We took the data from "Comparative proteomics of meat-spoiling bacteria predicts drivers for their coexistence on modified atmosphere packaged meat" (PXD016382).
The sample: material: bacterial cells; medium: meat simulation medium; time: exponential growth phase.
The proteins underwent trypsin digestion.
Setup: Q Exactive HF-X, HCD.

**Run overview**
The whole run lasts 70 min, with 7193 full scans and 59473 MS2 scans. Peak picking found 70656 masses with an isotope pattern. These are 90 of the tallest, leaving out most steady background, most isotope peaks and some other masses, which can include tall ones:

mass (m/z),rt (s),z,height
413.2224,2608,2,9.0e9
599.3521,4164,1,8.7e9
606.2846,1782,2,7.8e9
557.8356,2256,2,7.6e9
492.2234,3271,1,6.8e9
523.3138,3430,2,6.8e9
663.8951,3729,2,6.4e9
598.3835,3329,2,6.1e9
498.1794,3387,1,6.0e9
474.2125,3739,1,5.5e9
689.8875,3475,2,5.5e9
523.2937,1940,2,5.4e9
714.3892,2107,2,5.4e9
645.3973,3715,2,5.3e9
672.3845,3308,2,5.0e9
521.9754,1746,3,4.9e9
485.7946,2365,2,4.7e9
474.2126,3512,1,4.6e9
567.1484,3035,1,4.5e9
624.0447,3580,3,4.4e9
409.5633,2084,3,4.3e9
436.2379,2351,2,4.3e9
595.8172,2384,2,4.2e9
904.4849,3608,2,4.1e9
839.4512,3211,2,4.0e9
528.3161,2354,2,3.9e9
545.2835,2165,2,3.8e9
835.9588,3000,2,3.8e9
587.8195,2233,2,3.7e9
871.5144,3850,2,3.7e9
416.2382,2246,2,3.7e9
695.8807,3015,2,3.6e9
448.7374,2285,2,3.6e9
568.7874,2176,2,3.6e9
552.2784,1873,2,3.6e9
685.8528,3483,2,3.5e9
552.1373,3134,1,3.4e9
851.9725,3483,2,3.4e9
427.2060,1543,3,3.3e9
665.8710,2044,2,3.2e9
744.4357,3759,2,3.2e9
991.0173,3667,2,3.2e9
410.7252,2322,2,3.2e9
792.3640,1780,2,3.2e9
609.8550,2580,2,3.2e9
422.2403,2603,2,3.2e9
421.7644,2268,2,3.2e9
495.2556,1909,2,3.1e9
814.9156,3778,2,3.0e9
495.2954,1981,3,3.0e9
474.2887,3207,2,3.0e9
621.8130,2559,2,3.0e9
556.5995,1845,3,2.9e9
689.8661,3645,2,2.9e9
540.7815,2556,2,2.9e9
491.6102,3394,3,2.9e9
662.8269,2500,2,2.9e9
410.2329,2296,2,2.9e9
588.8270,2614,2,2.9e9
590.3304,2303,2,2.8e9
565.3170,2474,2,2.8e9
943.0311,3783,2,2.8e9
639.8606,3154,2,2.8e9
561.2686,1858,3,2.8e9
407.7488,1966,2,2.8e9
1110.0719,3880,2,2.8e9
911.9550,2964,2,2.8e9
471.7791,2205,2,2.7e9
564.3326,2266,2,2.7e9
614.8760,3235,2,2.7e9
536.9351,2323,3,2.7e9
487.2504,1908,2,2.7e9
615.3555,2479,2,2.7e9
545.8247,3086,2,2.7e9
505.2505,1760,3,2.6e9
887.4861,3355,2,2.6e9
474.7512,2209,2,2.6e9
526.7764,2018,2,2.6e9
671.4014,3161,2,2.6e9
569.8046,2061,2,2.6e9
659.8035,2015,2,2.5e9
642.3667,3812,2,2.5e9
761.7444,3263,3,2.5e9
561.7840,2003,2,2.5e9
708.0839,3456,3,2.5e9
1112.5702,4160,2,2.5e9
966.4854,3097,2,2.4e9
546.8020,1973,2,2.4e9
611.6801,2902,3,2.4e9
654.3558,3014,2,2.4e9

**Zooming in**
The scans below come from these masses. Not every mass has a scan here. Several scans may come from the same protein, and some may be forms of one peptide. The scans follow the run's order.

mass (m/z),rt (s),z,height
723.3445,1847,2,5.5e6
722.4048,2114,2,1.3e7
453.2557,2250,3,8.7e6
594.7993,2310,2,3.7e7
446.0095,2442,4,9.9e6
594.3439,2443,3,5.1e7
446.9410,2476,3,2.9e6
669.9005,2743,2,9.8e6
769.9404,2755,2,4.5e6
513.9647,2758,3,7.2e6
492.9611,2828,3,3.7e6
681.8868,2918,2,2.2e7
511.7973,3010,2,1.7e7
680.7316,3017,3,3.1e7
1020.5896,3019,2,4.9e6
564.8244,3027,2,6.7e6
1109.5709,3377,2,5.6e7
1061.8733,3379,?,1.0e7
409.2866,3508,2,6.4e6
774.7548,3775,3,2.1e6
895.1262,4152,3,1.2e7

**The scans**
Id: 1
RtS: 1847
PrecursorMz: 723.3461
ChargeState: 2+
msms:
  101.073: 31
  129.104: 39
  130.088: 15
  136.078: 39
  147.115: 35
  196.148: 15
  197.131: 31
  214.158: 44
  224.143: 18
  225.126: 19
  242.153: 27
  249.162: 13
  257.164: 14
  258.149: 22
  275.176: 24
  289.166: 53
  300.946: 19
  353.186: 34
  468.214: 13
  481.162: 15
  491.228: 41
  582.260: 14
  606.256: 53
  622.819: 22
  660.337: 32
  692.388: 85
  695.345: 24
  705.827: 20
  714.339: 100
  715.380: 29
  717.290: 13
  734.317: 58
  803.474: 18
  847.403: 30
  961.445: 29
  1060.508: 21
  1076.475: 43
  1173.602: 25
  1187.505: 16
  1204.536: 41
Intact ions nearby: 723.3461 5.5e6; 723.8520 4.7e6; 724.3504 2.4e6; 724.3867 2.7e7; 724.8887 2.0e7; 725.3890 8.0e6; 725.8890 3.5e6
Putative peptide: QLQDNLQDSDNR
Confidence: 99%
Peaks accounted for:
- 714.339: parent-H2O^2
- 734.317: y6
- 606.256: y5
- 289.166: y2
- 214.158: a2
- 1076.475: y9
- 491.228: y4
- 1204.536: y10
- 353.186: b3-NH3
- 101.073: a1
- 847.403: y7
- 961.445: y8
- 242.153: b2
- 695.345: b6-NH3
- 225.126: b2-NH3
- 224.143: b2-H2O
- 1187.505: y10-NH3
- 582.260: b5-NH3
- 468.214: b4-NH3
- 717.290: y6-NH3

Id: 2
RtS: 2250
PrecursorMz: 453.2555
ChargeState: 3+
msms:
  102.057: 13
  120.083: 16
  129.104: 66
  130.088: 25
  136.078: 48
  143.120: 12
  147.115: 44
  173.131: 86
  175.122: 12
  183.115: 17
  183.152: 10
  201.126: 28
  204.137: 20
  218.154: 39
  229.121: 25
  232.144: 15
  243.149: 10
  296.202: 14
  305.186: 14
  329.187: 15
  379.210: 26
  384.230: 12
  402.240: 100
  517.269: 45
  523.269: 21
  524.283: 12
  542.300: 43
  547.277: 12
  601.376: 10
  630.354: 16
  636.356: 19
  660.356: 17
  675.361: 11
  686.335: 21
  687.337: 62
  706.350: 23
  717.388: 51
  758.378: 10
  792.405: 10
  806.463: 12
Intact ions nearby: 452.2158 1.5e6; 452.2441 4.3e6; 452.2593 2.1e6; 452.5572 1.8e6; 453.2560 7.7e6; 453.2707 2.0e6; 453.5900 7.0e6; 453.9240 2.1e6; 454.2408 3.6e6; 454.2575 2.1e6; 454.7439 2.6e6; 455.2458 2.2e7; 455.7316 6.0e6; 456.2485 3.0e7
Putative peptide: NKEGLVSIDPTGK
Confidence: 99%
Peaks accounted for:
- 402.240: y4
- 129.104: y1-H2O
- 717.388: y7
- 517.269: y5
- 147.115: y1
- 542.300: b5
- 130.088: y1-NH3
- 204.137: y2
- 630.354: y6
- 305.186: y3
- 102.057: immonium E
- 384.230: y4-H2O
- 243.149: b2

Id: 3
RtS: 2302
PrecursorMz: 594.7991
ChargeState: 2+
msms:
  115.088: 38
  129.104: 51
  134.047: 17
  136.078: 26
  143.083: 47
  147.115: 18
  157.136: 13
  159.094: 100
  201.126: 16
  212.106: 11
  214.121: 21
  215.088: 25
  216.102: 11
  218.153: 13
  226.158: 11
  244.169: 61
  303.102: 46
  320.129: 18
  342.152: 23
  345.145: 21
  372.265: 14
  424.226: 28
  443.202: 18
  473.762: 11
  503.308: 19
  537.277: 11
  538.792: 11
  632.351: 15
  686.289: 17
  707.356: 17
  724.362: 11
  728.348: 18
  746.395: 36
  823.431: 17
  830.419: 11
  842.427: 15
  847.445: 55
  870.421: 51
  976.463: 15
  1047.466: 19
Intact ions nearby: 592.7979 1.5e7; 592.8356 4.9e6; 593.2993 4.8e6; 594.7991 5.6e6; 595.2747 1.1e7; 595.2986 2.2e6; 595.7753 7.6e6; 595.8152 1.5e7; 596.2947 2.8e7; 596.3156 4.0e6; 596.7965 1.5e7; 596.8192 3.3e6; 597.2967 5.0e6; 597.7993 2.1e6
Putative peptide: C[Pyro-carbamidomethyl]VVTNEMKPK
Confidence: 75%
Peaks accounted for:
- 244.169: y2
- 847.445: y7
- 129.104: y1-H2O
- 746.395: y6
- 424.226: y7^2
- 215.088: a2
- 342.152: b3
- 345.145: internal-TNE
- 503.308: y4
- 443.202: b4
- 147.115: y1
- 686.289: b6
- 632.351: y5
- 372.265: y3
- 226.158: y2-H2O
- 830.419: y7-NH3
- 473.762: y8^2

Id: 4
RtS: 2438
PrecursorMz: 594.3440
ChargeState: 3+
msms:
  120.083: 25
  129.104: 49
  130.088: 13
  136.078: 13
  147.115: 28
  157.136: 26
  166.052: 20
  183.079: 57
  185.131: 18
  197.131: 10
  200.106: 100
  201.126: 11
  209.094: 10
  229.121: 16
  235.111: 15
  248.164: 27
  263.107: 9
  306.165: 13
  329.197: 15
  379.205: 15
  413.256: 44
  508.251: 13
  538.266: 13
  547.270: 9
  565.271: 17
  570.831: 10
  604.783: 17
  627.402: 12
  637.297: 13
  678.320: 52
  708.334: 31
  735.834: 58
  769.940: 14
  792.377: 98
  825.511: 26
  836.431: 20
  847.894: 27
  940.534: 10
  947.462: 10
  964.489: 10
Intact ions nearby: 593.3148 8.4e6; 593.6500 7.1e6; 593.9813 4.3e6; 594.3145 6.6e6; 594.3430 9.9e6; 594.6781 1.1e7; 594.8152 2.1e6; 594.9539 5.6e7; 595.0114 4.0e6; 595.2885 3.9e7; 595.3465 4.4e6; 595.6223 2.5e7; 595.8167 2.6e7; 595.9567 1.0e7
Relative to scan 2, this peptide measures about 423.27 Da heavier. Shifted by that mass: that scan's y2 to 627.402 (y6 here), y4 to 825.511 (y8 here), y5 to 940.534 (y9 here).
Putative peptide: NKEGLVSIDPTGKLPGR
Confidence: 90%
Peaks accounted for:
- 413.256: y8^2
- 825.511: y8
- 329.197: y3
- 769.940: y15^2
- 627.402: y6
- 940.534: y9
- 570.831: y11^2
Likely co-fragmented peptide: AQLDFDEQKAEEMTK [z=3] - y1 147.115, b2 200.106, y2 248.164, y3 379.205, y4 508.251, y5 637.297, y6 708.334, y7 836.431, y8 964.489

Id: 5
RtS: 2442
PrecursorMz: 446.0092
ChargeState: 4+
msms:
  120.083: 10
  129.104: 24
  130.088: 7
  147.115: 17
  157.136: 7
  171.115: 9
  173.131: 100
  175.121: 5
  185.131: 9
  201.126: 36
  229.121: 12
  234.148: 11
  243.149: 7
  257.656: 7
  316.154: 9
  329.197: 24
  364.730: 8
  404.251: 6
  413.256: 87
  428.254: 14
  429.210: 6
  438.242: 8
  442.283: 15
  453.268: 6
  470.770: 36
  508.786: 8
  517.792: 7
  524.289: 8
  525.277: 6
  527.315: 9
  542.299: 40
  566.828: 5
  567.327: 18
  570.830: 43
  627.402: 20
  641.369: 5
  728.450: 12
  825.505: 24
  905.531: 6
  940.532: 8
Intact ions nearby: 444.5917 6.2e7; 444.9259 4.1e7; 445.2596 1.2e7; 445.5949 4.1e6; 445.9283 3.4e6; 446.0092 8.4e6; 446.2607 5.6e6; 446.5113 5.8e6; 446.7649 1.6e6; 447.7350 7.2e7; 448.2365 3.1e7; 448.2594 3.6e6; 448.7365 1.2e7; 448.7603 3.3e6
Same neutral mass as scan 4, in a different charge state and at about the same time. Shared peaks include scan 4's y3, y6, y8, y8^2, y9 and y11^2.
Putative peptide: NKEGLVSIDPTGKLPGR
Confidence: 99%
Peaks accounted for:
- 173.131: internal-SI-CO
- 413.256: y8^2
- 570.830: y11^2
- 542.299: b5
- 201.126: internal-SI
- 470.770: y9^2
- 329.197: y3
- 825.505: y8
- 627.402: y6
- 442.283: y4
- 428.254: internal-KEGL
- 229.121: internal-ID
- 728.450: y7
- 527.315: y10^2
- 171.115: internal-GL
- 316.154: internal-SID
- 364.730: y7^2
- 940.532: y9
- 524.289: b5-H2O
- 243.149: b2
- 404.251: y8-H2O^2
- 525.277: b5-NH3
- 641.369: b6
- 175.121: y1

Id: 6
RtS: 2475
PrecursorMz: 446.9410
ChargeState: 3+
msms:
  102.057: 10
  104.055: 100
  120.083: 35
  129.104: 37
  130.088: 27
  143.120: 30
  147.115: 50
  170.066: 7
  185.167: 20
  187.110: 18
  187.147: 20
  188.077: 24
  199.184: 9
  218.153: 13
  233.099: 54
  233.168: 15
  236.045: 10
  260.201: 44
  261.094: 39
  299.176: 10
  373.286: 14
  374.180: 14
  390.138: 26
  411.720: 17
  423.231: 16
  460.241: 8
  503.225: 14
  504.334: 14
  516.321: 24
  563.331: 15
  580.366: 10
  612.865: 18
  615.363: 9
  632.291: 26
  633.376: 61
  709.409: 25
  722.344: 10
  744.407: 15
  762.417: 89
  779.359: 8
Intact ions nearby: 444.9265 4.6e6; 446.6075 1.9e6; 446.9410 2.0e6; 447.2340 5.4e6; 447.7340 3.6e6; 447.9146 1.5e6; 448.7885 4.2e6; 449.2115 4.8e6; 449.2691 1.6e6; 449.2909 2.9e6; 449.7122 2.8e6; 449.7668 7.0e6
Putative peptide: LVRPNELANLAK selected as M+1
Confidence: 99%
Peaks accounted for:
- 147.115: y1
- 129.104: y1-H2O
- 130.088: y1-NH3
- 709.409: b6
- 516.321: y5
- 185.167: a2
- 612.865: y11^2
- 563.331: y10^2
- 218.153: y2
- 580.366: b5
- 299.176: internal-LAN
- 102.057: immonium E

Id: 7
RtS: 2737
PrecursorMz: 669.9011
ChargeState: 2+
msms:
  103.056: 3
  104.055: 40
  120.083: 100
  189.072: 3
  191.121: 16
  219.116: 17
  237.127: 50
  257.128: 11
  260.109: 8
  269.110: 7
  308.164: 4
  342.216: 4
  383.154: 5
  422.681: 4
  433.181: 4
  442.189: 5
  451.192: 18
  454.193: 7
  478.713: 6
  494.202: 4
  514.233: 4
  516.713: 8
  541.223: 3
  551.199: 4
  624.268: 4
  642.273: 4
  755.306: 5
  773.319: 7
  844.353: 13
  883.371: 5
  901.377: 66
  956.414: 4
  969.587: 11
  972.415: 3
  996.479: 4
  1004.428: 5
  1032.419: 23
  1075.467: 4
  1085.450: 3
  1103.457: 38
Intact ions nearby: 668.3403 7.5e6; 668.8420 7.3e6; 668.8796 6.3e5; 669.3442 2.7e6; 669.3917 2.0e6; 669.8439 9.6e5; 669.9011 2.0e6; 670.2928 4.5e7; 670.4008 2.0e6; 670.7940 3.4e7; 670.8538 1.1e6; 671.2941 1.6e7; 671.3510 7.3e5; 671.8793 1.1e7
Putative peptide: AANIPVIVVSNNK
Confidence: 60%
Peaks accounted for:
- 257.128: b3
- 969.587: y9

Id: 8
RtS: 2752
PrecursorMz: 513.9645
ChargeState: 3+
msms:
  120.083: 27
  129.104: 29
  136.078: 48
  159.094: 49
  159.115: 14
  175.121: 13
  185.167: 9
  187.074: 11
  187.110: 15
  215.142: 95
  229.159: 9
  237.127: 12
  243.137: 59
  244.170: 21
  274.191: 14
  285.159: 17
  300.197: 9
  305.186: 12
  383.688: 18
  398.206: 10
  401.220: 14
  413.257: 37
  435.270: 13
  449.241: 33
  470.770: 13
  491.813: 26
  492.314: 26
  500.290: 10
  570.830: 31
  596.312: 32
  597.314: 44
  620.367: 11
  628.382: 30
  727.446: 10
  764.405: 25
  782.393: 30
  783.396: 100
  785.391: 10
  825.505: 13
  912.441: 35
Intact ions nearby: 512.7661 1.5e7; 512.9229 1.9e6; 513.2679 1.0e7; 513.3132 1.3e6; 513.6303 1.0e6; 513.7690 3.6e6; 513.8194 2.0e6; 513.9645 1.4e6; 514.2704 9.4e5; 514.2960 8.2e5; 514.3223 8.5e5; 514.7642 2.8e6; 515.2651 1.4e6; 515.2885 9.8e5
Putative peptide: EGLVSIDPTGKLPGR selected as M+1
Confidence: 90%
Peaks accounted for:
- 413.257: y8^2
- 570.830: y11^2
- 470.770: y9^2
- 175.121: y1
- 825.505: y8
- 620.367: y12^2
- 187.074: b2

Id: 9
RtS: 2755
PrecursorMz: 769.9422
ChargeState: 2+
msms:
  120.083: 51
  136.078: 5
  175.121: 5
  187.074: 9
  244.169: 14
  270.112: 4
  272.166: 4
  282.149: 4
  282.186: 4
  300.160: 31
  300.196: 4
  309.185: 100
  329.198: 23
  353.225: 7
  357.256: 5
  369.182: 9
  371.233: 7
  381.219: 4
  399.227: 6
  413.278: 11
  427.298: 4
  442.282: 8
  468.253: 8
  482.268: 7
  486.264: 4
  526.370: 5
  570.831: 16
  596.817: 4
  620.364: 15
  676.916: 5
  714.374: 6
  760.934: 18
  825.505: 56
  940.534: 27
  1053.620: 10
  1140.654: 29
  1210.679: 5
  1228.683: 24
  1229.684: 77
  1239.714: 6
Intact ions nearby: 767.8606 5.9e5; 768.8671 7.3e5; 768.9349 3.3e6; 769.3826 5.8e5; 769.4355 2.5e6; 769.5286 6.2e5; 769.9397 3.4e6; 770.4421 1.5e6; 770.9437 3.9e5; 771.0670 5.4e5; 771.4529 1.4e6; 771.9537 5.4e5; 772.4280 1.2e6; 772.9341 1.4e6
Relative to scan 5, this peptide measures about 242.14 Da lighter. The peaks in common include that scan's y1, y3, y4, y8, y9 and y11^2. Moved by the same mass: scan 5's b5 to 300.160 (b3 here), b6 to 399.227 (b4 here).
Putative peptide: EGLVSIDPTGKLPGR
Confidence: 99%
Peaks accounted for:
- 825.505: y8
- 300.160: b3
- 1140.654: y11
- 940.534: y9
- 329.198: y3
- 760.934: parent-H2O^2
- 570.831: y11^2
- 620.364: y12^2
- 1053.620: y10
- 187.074: b2
- 468.253: b5-H2O
- 442.282: y4
- 371.233: a4
- 399.227: b4
- 1239.714: y12
- 714.374: b7
- 175.121: y1
- 1210.679: b12
- 676.916: y13^2
- 272.166: a3
- 381.219: b4-H2O
- 282.149: b3-H2O
- 282.186: internal-LVS-H2O
- 300.196: internal-LVS
- 486.264: b5

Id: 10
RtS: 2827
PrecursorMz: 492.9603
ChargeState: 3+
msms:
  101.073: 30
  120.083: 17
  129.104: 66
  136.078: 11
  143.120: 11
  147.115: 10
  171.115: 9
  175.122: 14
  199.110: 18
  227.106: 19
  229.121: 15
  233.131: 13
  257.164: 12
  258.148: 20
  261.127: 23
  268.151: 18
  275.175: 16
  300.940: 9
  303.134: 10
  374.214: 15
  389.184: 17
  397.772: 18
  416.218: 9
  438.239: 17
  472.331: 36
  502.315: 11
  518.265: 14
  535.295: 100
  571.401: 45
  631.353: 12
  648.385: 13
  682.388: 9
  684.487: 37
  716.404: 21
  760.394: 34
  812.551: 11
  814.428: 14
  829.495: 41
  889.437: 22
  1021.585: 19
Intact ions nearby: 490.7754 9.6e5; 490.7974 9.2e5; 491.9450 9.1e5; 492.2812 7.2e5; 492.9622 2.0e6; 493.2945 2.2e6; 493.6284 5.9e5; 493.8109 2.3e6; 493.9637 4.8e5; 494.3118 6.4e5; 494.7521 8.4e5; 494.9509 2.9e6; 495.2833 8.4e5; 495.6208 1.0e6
Putative peptide: IDVKPYIIPYQK
Confidence: 99%
Peaks accounted for:
- 535.295: y4
- 129.104: y1-H2O
- 829.495: b7
- 101.073: immonium Q
- 716.404: b6
- 258.148: y2-NH3
- 1021.585: y8
- 268.151: y4^2
- 438.239: y3
- 389.184: internal-PYQ
- 275.175: y2
- 374.214: internal-PYI
- 229.121: b2
- 518.265: y4-NH3
- 648.385: y5
- 631.353: y5-NH3
- 257.164: y2-H2O
- 136.078: immonium Y
- 147.115: y1
- 682.388: y11^2

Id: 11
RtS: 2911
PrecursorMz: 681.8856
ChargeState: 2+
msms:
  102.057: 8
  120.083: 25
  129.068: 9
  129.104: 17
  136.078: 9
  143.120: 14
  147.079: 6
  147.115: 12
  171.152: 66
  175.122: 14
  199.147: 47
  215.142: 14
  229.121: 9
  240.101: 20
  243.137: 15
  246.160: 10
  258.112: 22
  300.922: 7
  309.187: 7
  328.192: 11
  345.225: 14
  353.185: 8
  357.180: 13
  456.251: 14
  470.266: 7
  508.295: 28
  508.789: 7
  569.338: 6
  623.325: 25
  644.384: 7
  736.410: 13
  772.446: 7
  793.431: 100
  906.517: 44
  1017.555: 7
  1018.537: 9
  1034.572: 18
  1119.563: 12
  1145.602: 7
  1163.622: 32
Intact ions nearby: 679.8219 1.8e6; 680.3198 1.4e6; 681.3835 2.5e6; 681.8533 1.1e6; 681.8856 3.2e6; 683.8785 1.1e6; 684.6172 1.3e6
Putative peptide: VVEQLGLDYVAR selected as M+1
Confidence: 99%
Peaks accounted for:
- 793.431: y7
- 171.152: a2
- 199.147: b2
- 906.517: y8
- 1163.622: y10
- 508.295: y4
- 623.325: y5
- 258.112: internal-EQ
- 240.101: internal-EQ-H2O
- 1034.572: y9
- 456.251: b4
- 175.122: y1
- 357.180: internal-VEQ
- 736.410: y6
- 328.192: b3
- 246.160: y2
- 136.078: immonium Y
- 229.121: internal-VE
- 102.057: immonium E
- 470.266: internal-VEQL
- 508.789: y9-H2O^2
- 1017.555: y9-NH3
- 1145.602: y10-H2O
- 569.338: b5

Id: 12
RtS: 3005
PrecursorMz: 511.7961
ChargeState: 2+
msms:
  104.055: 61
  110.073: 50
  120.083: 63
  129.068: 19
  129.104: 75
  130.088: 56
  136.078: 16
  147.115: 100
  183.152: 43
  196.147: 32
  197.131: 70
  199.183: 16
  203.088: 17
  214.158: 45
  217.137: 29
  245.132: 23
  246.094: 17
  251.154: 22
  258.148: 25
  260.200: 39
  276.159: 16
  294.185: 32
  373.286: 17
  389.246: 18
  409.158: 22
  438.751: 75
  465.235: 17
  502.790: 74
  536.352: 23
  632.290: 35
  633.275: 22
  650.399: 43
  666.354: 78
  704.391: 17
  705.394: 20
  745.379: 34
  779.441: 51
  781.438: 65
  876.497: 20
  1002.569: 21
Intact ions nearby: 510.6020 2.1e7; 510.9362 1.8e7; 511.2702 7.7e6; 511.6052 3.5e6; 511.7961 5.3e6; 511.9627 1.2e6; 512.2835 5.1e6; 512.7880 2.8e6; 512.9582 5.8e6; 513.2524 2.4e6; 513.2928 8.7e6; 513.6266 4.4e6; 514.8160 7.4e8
Putative peptide: QIMNYLLK
Confidence: 99%
Peaks accounted for:
- 147.115: y1
- 129.104: y1-H2O
- 502.790: parent-H2O^2
- 781.438: y6
- 104.055: immonium M
- 130.088: y1-NH3
- 214.158: a2
- 650.399: y5
- 260.200: y2
- 632.290: b5-H2O
- 745.379: b6-H2O
- 536.352: y4
- 409.158: internal-MNY
- 633.275: b5-NH3
- 246.094: internal-MN
- 373.286: y3
- 136.078: immonium Y

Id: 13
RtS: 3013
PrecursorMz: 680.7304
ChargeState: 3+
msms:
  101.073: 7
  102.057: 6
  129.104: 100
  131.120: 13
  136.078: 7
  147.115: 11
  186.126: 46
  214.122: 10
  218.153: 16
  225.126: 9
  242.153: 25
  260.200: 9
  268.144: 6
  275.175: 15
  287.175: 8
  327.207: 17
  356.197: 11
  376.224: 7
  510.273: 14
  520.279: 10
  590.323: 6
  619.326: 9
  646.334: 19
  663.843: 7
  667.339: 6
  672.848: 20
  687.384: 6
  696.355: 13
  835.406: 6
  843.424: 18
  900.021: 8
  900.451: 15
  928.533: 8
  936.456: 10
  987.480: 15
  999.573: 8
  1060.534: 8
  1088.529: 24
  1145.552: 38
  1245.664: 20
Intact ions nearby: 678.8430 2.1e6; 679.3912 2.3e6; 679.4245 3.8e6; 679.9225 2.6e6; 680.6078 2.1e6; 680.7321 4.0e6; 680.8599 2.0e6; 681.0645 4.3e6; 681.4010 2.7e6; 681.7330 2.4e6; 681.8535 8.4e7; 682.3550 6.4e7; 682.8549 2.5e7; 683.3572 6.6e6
Putative peptide: IQNVLVKPIVTTDAWNTK
Confidence: 90%
Peaks accounted for:
- 129.104: y1-H2O
- 242.153: b2
- 1245.664: y11
- 356.197: b3
- 147.115: y1
- 936.456: y8
- 619.326: y5
- 225.126: b2-NH3
- 900.021: y16^2
- 101.073: immonium Q
- 687.384: y12^2
- 835.406: y7

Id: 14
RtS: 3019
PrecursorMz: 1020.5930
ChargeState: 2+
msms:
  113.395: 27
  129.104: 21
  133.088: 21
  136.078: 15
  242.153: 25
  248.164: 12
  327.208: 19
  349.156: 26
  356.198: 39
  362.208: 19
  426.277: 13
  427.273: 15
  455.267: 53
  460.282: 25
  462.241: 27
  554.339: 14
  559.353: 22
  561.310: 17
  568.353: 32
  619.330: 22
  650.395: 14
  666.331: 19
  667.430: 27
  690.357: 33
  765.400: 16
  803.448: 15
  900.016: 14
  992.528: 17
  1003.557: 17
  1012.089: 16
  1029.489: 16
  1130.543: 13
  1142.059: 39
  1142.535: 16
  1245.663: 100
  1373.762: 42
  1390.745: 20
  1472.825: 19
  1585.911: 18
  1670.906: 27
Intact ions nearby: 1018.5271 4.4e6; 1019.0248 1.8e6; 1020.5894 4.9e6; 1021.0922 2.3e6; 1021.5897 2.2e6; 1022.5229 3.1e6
The same neutral mass as scan 13, in a different charge state and at about the same time. Shared peaks include that scan's b2, b3, y5, y11 and y16^2.
Putative peptide: IQNVLVKPIVTTDAWNTK
Confidence: 99%
Peaks accounted for:
- 1245.663: y11
- 455.267: b4
- 1373.762: y12
- 356.198: b3
- 568.353: b5
- 242.153: b2
- 619.330: y5
- 129.104: y1-H2O
- 362.208: y3
- 1472.825: y13
- 327.208: internal-NVL
- 1585.911: y14
- 427.273: a4
- 900.016: y16^2
- 650.395: b6-NH3
- 426.277: internal-NVLV
- 248.164: y2

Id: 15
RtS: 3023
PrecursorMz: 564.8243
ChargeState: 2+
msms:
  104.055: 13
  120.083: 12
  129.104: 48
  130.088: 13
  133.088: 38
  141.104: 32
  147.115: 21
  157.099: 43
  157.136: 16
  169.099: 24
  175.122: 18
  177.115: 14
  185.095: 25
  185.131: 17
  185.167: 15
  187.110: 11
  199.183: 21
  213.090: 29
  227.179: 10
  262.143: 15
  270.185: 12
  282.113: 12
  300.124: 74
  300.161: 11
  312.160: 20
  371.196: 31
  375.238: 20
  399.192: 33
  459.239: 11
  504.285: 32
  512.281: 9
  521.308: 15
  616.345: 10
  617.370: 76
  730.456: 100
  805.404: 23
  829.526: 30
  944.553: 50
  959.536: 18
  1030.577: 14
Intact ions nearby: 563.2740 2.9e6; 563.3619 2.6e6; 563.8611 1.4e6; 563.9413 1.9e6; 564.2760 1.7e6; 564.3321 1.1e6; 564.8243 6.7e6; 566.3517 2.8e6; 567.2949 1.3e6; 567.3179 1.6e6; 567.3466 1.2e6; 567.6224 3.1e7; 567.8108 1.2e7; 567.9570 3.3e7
Putative peptide: SPDVILESIR
Confidence: 99%
Peaks accounted for:
- 730.456: y6
- 617.370: y5
- 300.124: b3
- 944.553: y8
- 157.099: a2
- 399.192: b4
- 504.285: y4
- 371.196: a4
- 829.526: y7
- 213.090: internal-PD
- 185.095: b2
- 199.183: internal-IL-CO
- 375.238: y3
- 312.160: internal-PDV
- 175.122: y1
- 521.308: y9^2
- 282.113: b3-H2O
- 227.179: internal-IL
- 512.281: b5

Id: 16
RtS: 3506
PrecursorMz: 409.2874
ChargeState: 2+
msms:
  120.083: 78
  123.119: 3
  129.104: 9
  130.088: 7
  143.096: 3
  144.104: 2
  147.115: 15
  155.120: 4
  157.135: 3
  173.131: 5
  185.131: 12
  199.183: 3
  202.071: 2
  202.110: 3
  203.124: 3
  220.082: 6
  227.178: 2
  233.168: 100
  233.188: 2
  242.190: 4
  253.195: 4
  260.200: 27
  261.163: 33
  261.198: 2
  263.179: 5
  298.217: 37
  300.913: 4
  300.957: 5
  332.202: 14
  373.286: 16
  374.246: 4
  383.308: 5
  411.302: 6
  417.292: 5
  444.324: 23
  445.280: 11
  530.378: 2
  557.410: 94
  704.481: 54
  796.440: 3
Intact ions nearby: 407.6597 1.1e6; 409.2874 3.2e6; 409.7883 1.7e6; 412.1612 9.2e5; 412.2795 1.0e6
Putative peptide: LFLALLK
Confidence: 99%
Peaks accounted for:
- 233.168: a2
- 557.410: y5
- 120.083: immonium F
- 704.481: y6
- 298.217: internal-LAL
- 261.163: b2
- 260.200: y2
- 444.324: y4
- 373.286: y3
- 147.115: y1
- 332.202: internal-FLA
- 185.131: internal-LA
- 129.104: y1-H2O
- 130.088: y1-NH3
- 411.302: internal-LALL
- 242.190: y2-H2O
- 374.246: b3
- 199.183: internal-LL-CO
- 157.135: internal-LA-CO
- 227.178: internal-LL

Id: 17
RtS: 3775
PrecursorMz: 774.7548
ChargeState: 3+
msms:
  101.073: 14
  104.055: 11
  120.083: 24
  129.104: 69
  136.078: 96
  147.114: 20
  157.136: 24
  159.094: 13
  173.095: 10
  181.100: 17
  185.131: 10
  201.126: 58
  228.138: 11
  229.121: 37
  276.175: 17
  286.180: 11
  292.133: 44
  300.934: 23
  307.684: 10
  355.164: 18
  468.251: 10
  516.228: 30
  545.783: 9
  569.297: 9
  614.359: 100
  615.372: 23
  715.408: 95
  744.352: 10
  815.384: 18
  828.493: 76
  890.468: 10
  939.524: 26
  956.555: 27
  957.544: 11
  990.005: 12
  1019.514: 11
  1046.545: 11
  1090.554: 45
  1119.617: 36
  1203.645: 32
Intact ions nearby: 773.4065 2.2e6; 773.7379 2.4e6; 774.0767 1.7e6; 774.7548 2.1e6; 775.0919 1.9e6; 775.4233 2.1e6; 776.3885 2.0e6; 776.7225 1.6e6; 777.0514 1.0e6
Putative peptide: FKPTWMVEAIYQITPEQLK
Confidence: 99%
Peaks accounted for:
- 614.359: y5
- 136.078: immonium Y
- 715.408: y6
- 828.493: y7
- 129.104: y1-H2O
- 201.126: internal-VE-CO
- 1090.554: b9
- 292.133: internal-YQ
- 229.121: internal-VE
- 1119.617: y9
- 1203.645: b10
- 956.555: y8
- 939.524: y8-NH3
- 120.083: immonium F
- 157.136: internal-AI-CO
- 147.114: y1
- 355.164: internal-PEQ
- 276.175: b2
- 101.073: immonium Q
- 159.094: immonium W
- 1019.514: b8
- 104.055: immonium M
- 185.131: internal-AI
- 890.468: b7
- 307.684: y5^2
- 744.352: internal-PTWMVE
- 468.251: internal-PEQL
- 545.783: b9^2

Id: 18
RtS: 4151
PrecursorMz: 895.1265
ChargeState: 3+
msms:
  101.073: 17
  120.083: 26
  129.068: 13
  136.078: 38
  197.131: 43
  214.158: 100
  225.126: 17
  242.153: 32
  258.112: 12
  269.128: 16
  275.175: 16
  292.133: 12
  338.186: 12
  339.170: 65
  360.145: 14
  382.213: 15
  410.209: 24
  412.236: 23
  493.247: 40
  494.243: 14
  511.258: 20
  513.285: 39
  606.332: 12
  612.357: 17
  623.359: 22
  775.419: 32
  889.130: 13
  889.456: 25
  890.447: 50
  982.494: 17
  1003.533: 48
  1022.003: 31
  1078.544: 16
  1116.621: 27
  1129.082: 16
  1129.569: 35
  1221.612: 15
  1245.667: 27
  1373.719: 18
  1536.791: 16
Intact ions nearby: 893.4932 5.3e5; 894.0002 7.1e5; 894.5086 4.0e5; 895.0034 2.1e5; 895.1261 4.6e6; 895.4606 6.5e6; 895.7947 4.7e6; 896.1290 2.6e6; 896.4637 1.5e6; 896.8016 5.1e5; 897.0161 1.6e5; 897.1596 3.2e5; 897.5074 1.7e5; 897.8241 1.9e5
Putative peptide: QINATITEEFYQELLDYVTHQK
Confidence: 99%
Peaks accounted for:
- 214.158: a2
- 339.170: b3-NH3
- 890.447: y7
- 1003.533: y8
- 513.285: y4
- 136.078: immonium Y
- 1129.569: b10-H2O
- 775.419: y6
- 242.153: b2
- 1022.003: y16^2
- 1116.621: y9
- 1245.667: y10
- 120.083: immonium F
- 889.456: parent-NH3^3
- 410.209: b4-NH3
- 412.236: y3
- 623.359: b6-H2O
- 511.258: b5-NH3
- 1373.719: y11
- 101.073: a1
- 612.357: y5
- 225.126: b2-NH3
- 982.494: b9-H2O
- 1078.544: y17^2
- 275.175: y2
- 1536.791: y12
- 1221.612: y20^2
- 360.145: internal-TEE
- 889.130: parent-H2O^3
- 292.133: internal-YQ
- 258.112: internal-QE
- 338.186: b3-H2O

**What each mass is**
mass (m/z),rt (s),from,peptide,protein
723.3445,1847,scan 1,QLQDNLQDSDNR,ATP-binding protein (A0AAW8RF77)
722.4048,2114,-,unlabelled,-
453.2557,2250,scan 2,NKEGLVSIDPTGK,DUF448 domain-containing protein (A0A2R7ZZT6)
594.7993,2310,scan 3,C[Pyro-carbamidomethyl]VVTNEMKPK (uncertain),"DUF448 domain-containing protein (A0A2R7ZZT6), if the peptide is right"
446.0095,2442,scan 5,NKEGLVSIDPTGKLPGR,DUF448 domain-containing protein (A0A2R7ZZT6)
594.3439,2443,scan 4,NKEGLVSIDPTGKLPGR,DUF448 domain-containing protein (A0A2R7ZZT6)
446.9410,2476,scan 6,LVRPNELANLAK selected as M+1,ATP-binding protein (A0AAW8RF77)
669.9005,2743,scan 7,AANIPVIVVSNNK (uncertain),"YqeG family HAD IIIA-type phosphatase (A0AAW8R8E4), if the peptide is right"
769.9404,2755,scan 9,EGLVSIDPTGKLPGR,DUF448 domain-containing protein (A0A2R7ZZT6)
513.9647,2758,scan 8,EGLVSIDPTGKLPGR selected as M+1,DUF448 domain-containing protein (A0A2R7ZZT6)
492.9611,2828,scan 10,IDVKPYIIPYQK,ATP-binding protein (A0AAW8RF77)
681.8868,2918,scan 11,VVEQLGLDYVAR selected as M+1,YqeG family HAD IIIA-type phosphatase (A0AAW8R8E4)
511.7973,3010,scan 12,QIMNYLLK,YqeG family HAD IIIA-type phosphatase (A0AAW8R8E4)
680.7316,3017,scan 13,IQNVLVKPIVTTDAWNTK,YqeG family HAD IIIA-type phosphatase (A0AAW8R8E4)
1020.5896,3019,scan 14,IQNVLVKPIVTTDAWNTK,YqeG family HAD IIIA-type phosphatase (A0AAW8R8E4)
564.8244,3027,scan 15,SPDVILESIR,ATP-binding protein (A0AAW8RF77)
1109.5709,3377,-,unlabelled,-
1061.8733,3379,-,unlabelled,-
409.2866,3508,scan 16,LFLALLK,ATP-binding protein (A0AAW8RF77)
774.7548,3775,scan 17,FKPTWMVEAIYQITPEQLK,YqeG family HAD IIIA-type phosphatase (A0AAW8R8E4)
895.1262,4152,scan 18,QINATITEEFYQELLDYVTHQK,DUF448 domain-containing protein (A0A2R7ZZT6)

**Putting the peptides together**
- Scans 1, 6, 10, 15 and 16: 5 peptides of ATP-binding protein (MX635_10165, A0AAW8RF77). These scans cover residues 229-238, 242-253, 292-303 and 388-406 of its 483 residues.
- Scans 2, 4, 5, 8, 9 and 18: 4 peptides of DUF448 domain-containing protein (CKN69_09470, A0A2R7ZZT6). These scans cover residues 29-45 and 68-89 of its 94 residues. Scan 3 may belong here too.
- Scans 11, 12, 13, 14 and 17: 4 peptides of YqeG family HAD IIIA-type phosphatase (MX635_06545, A0AAW8R8E4). These scans cover residues 5-23, 78-89, 131-148 and 156-163 of its 177 residues. Scan 7 may belong here too.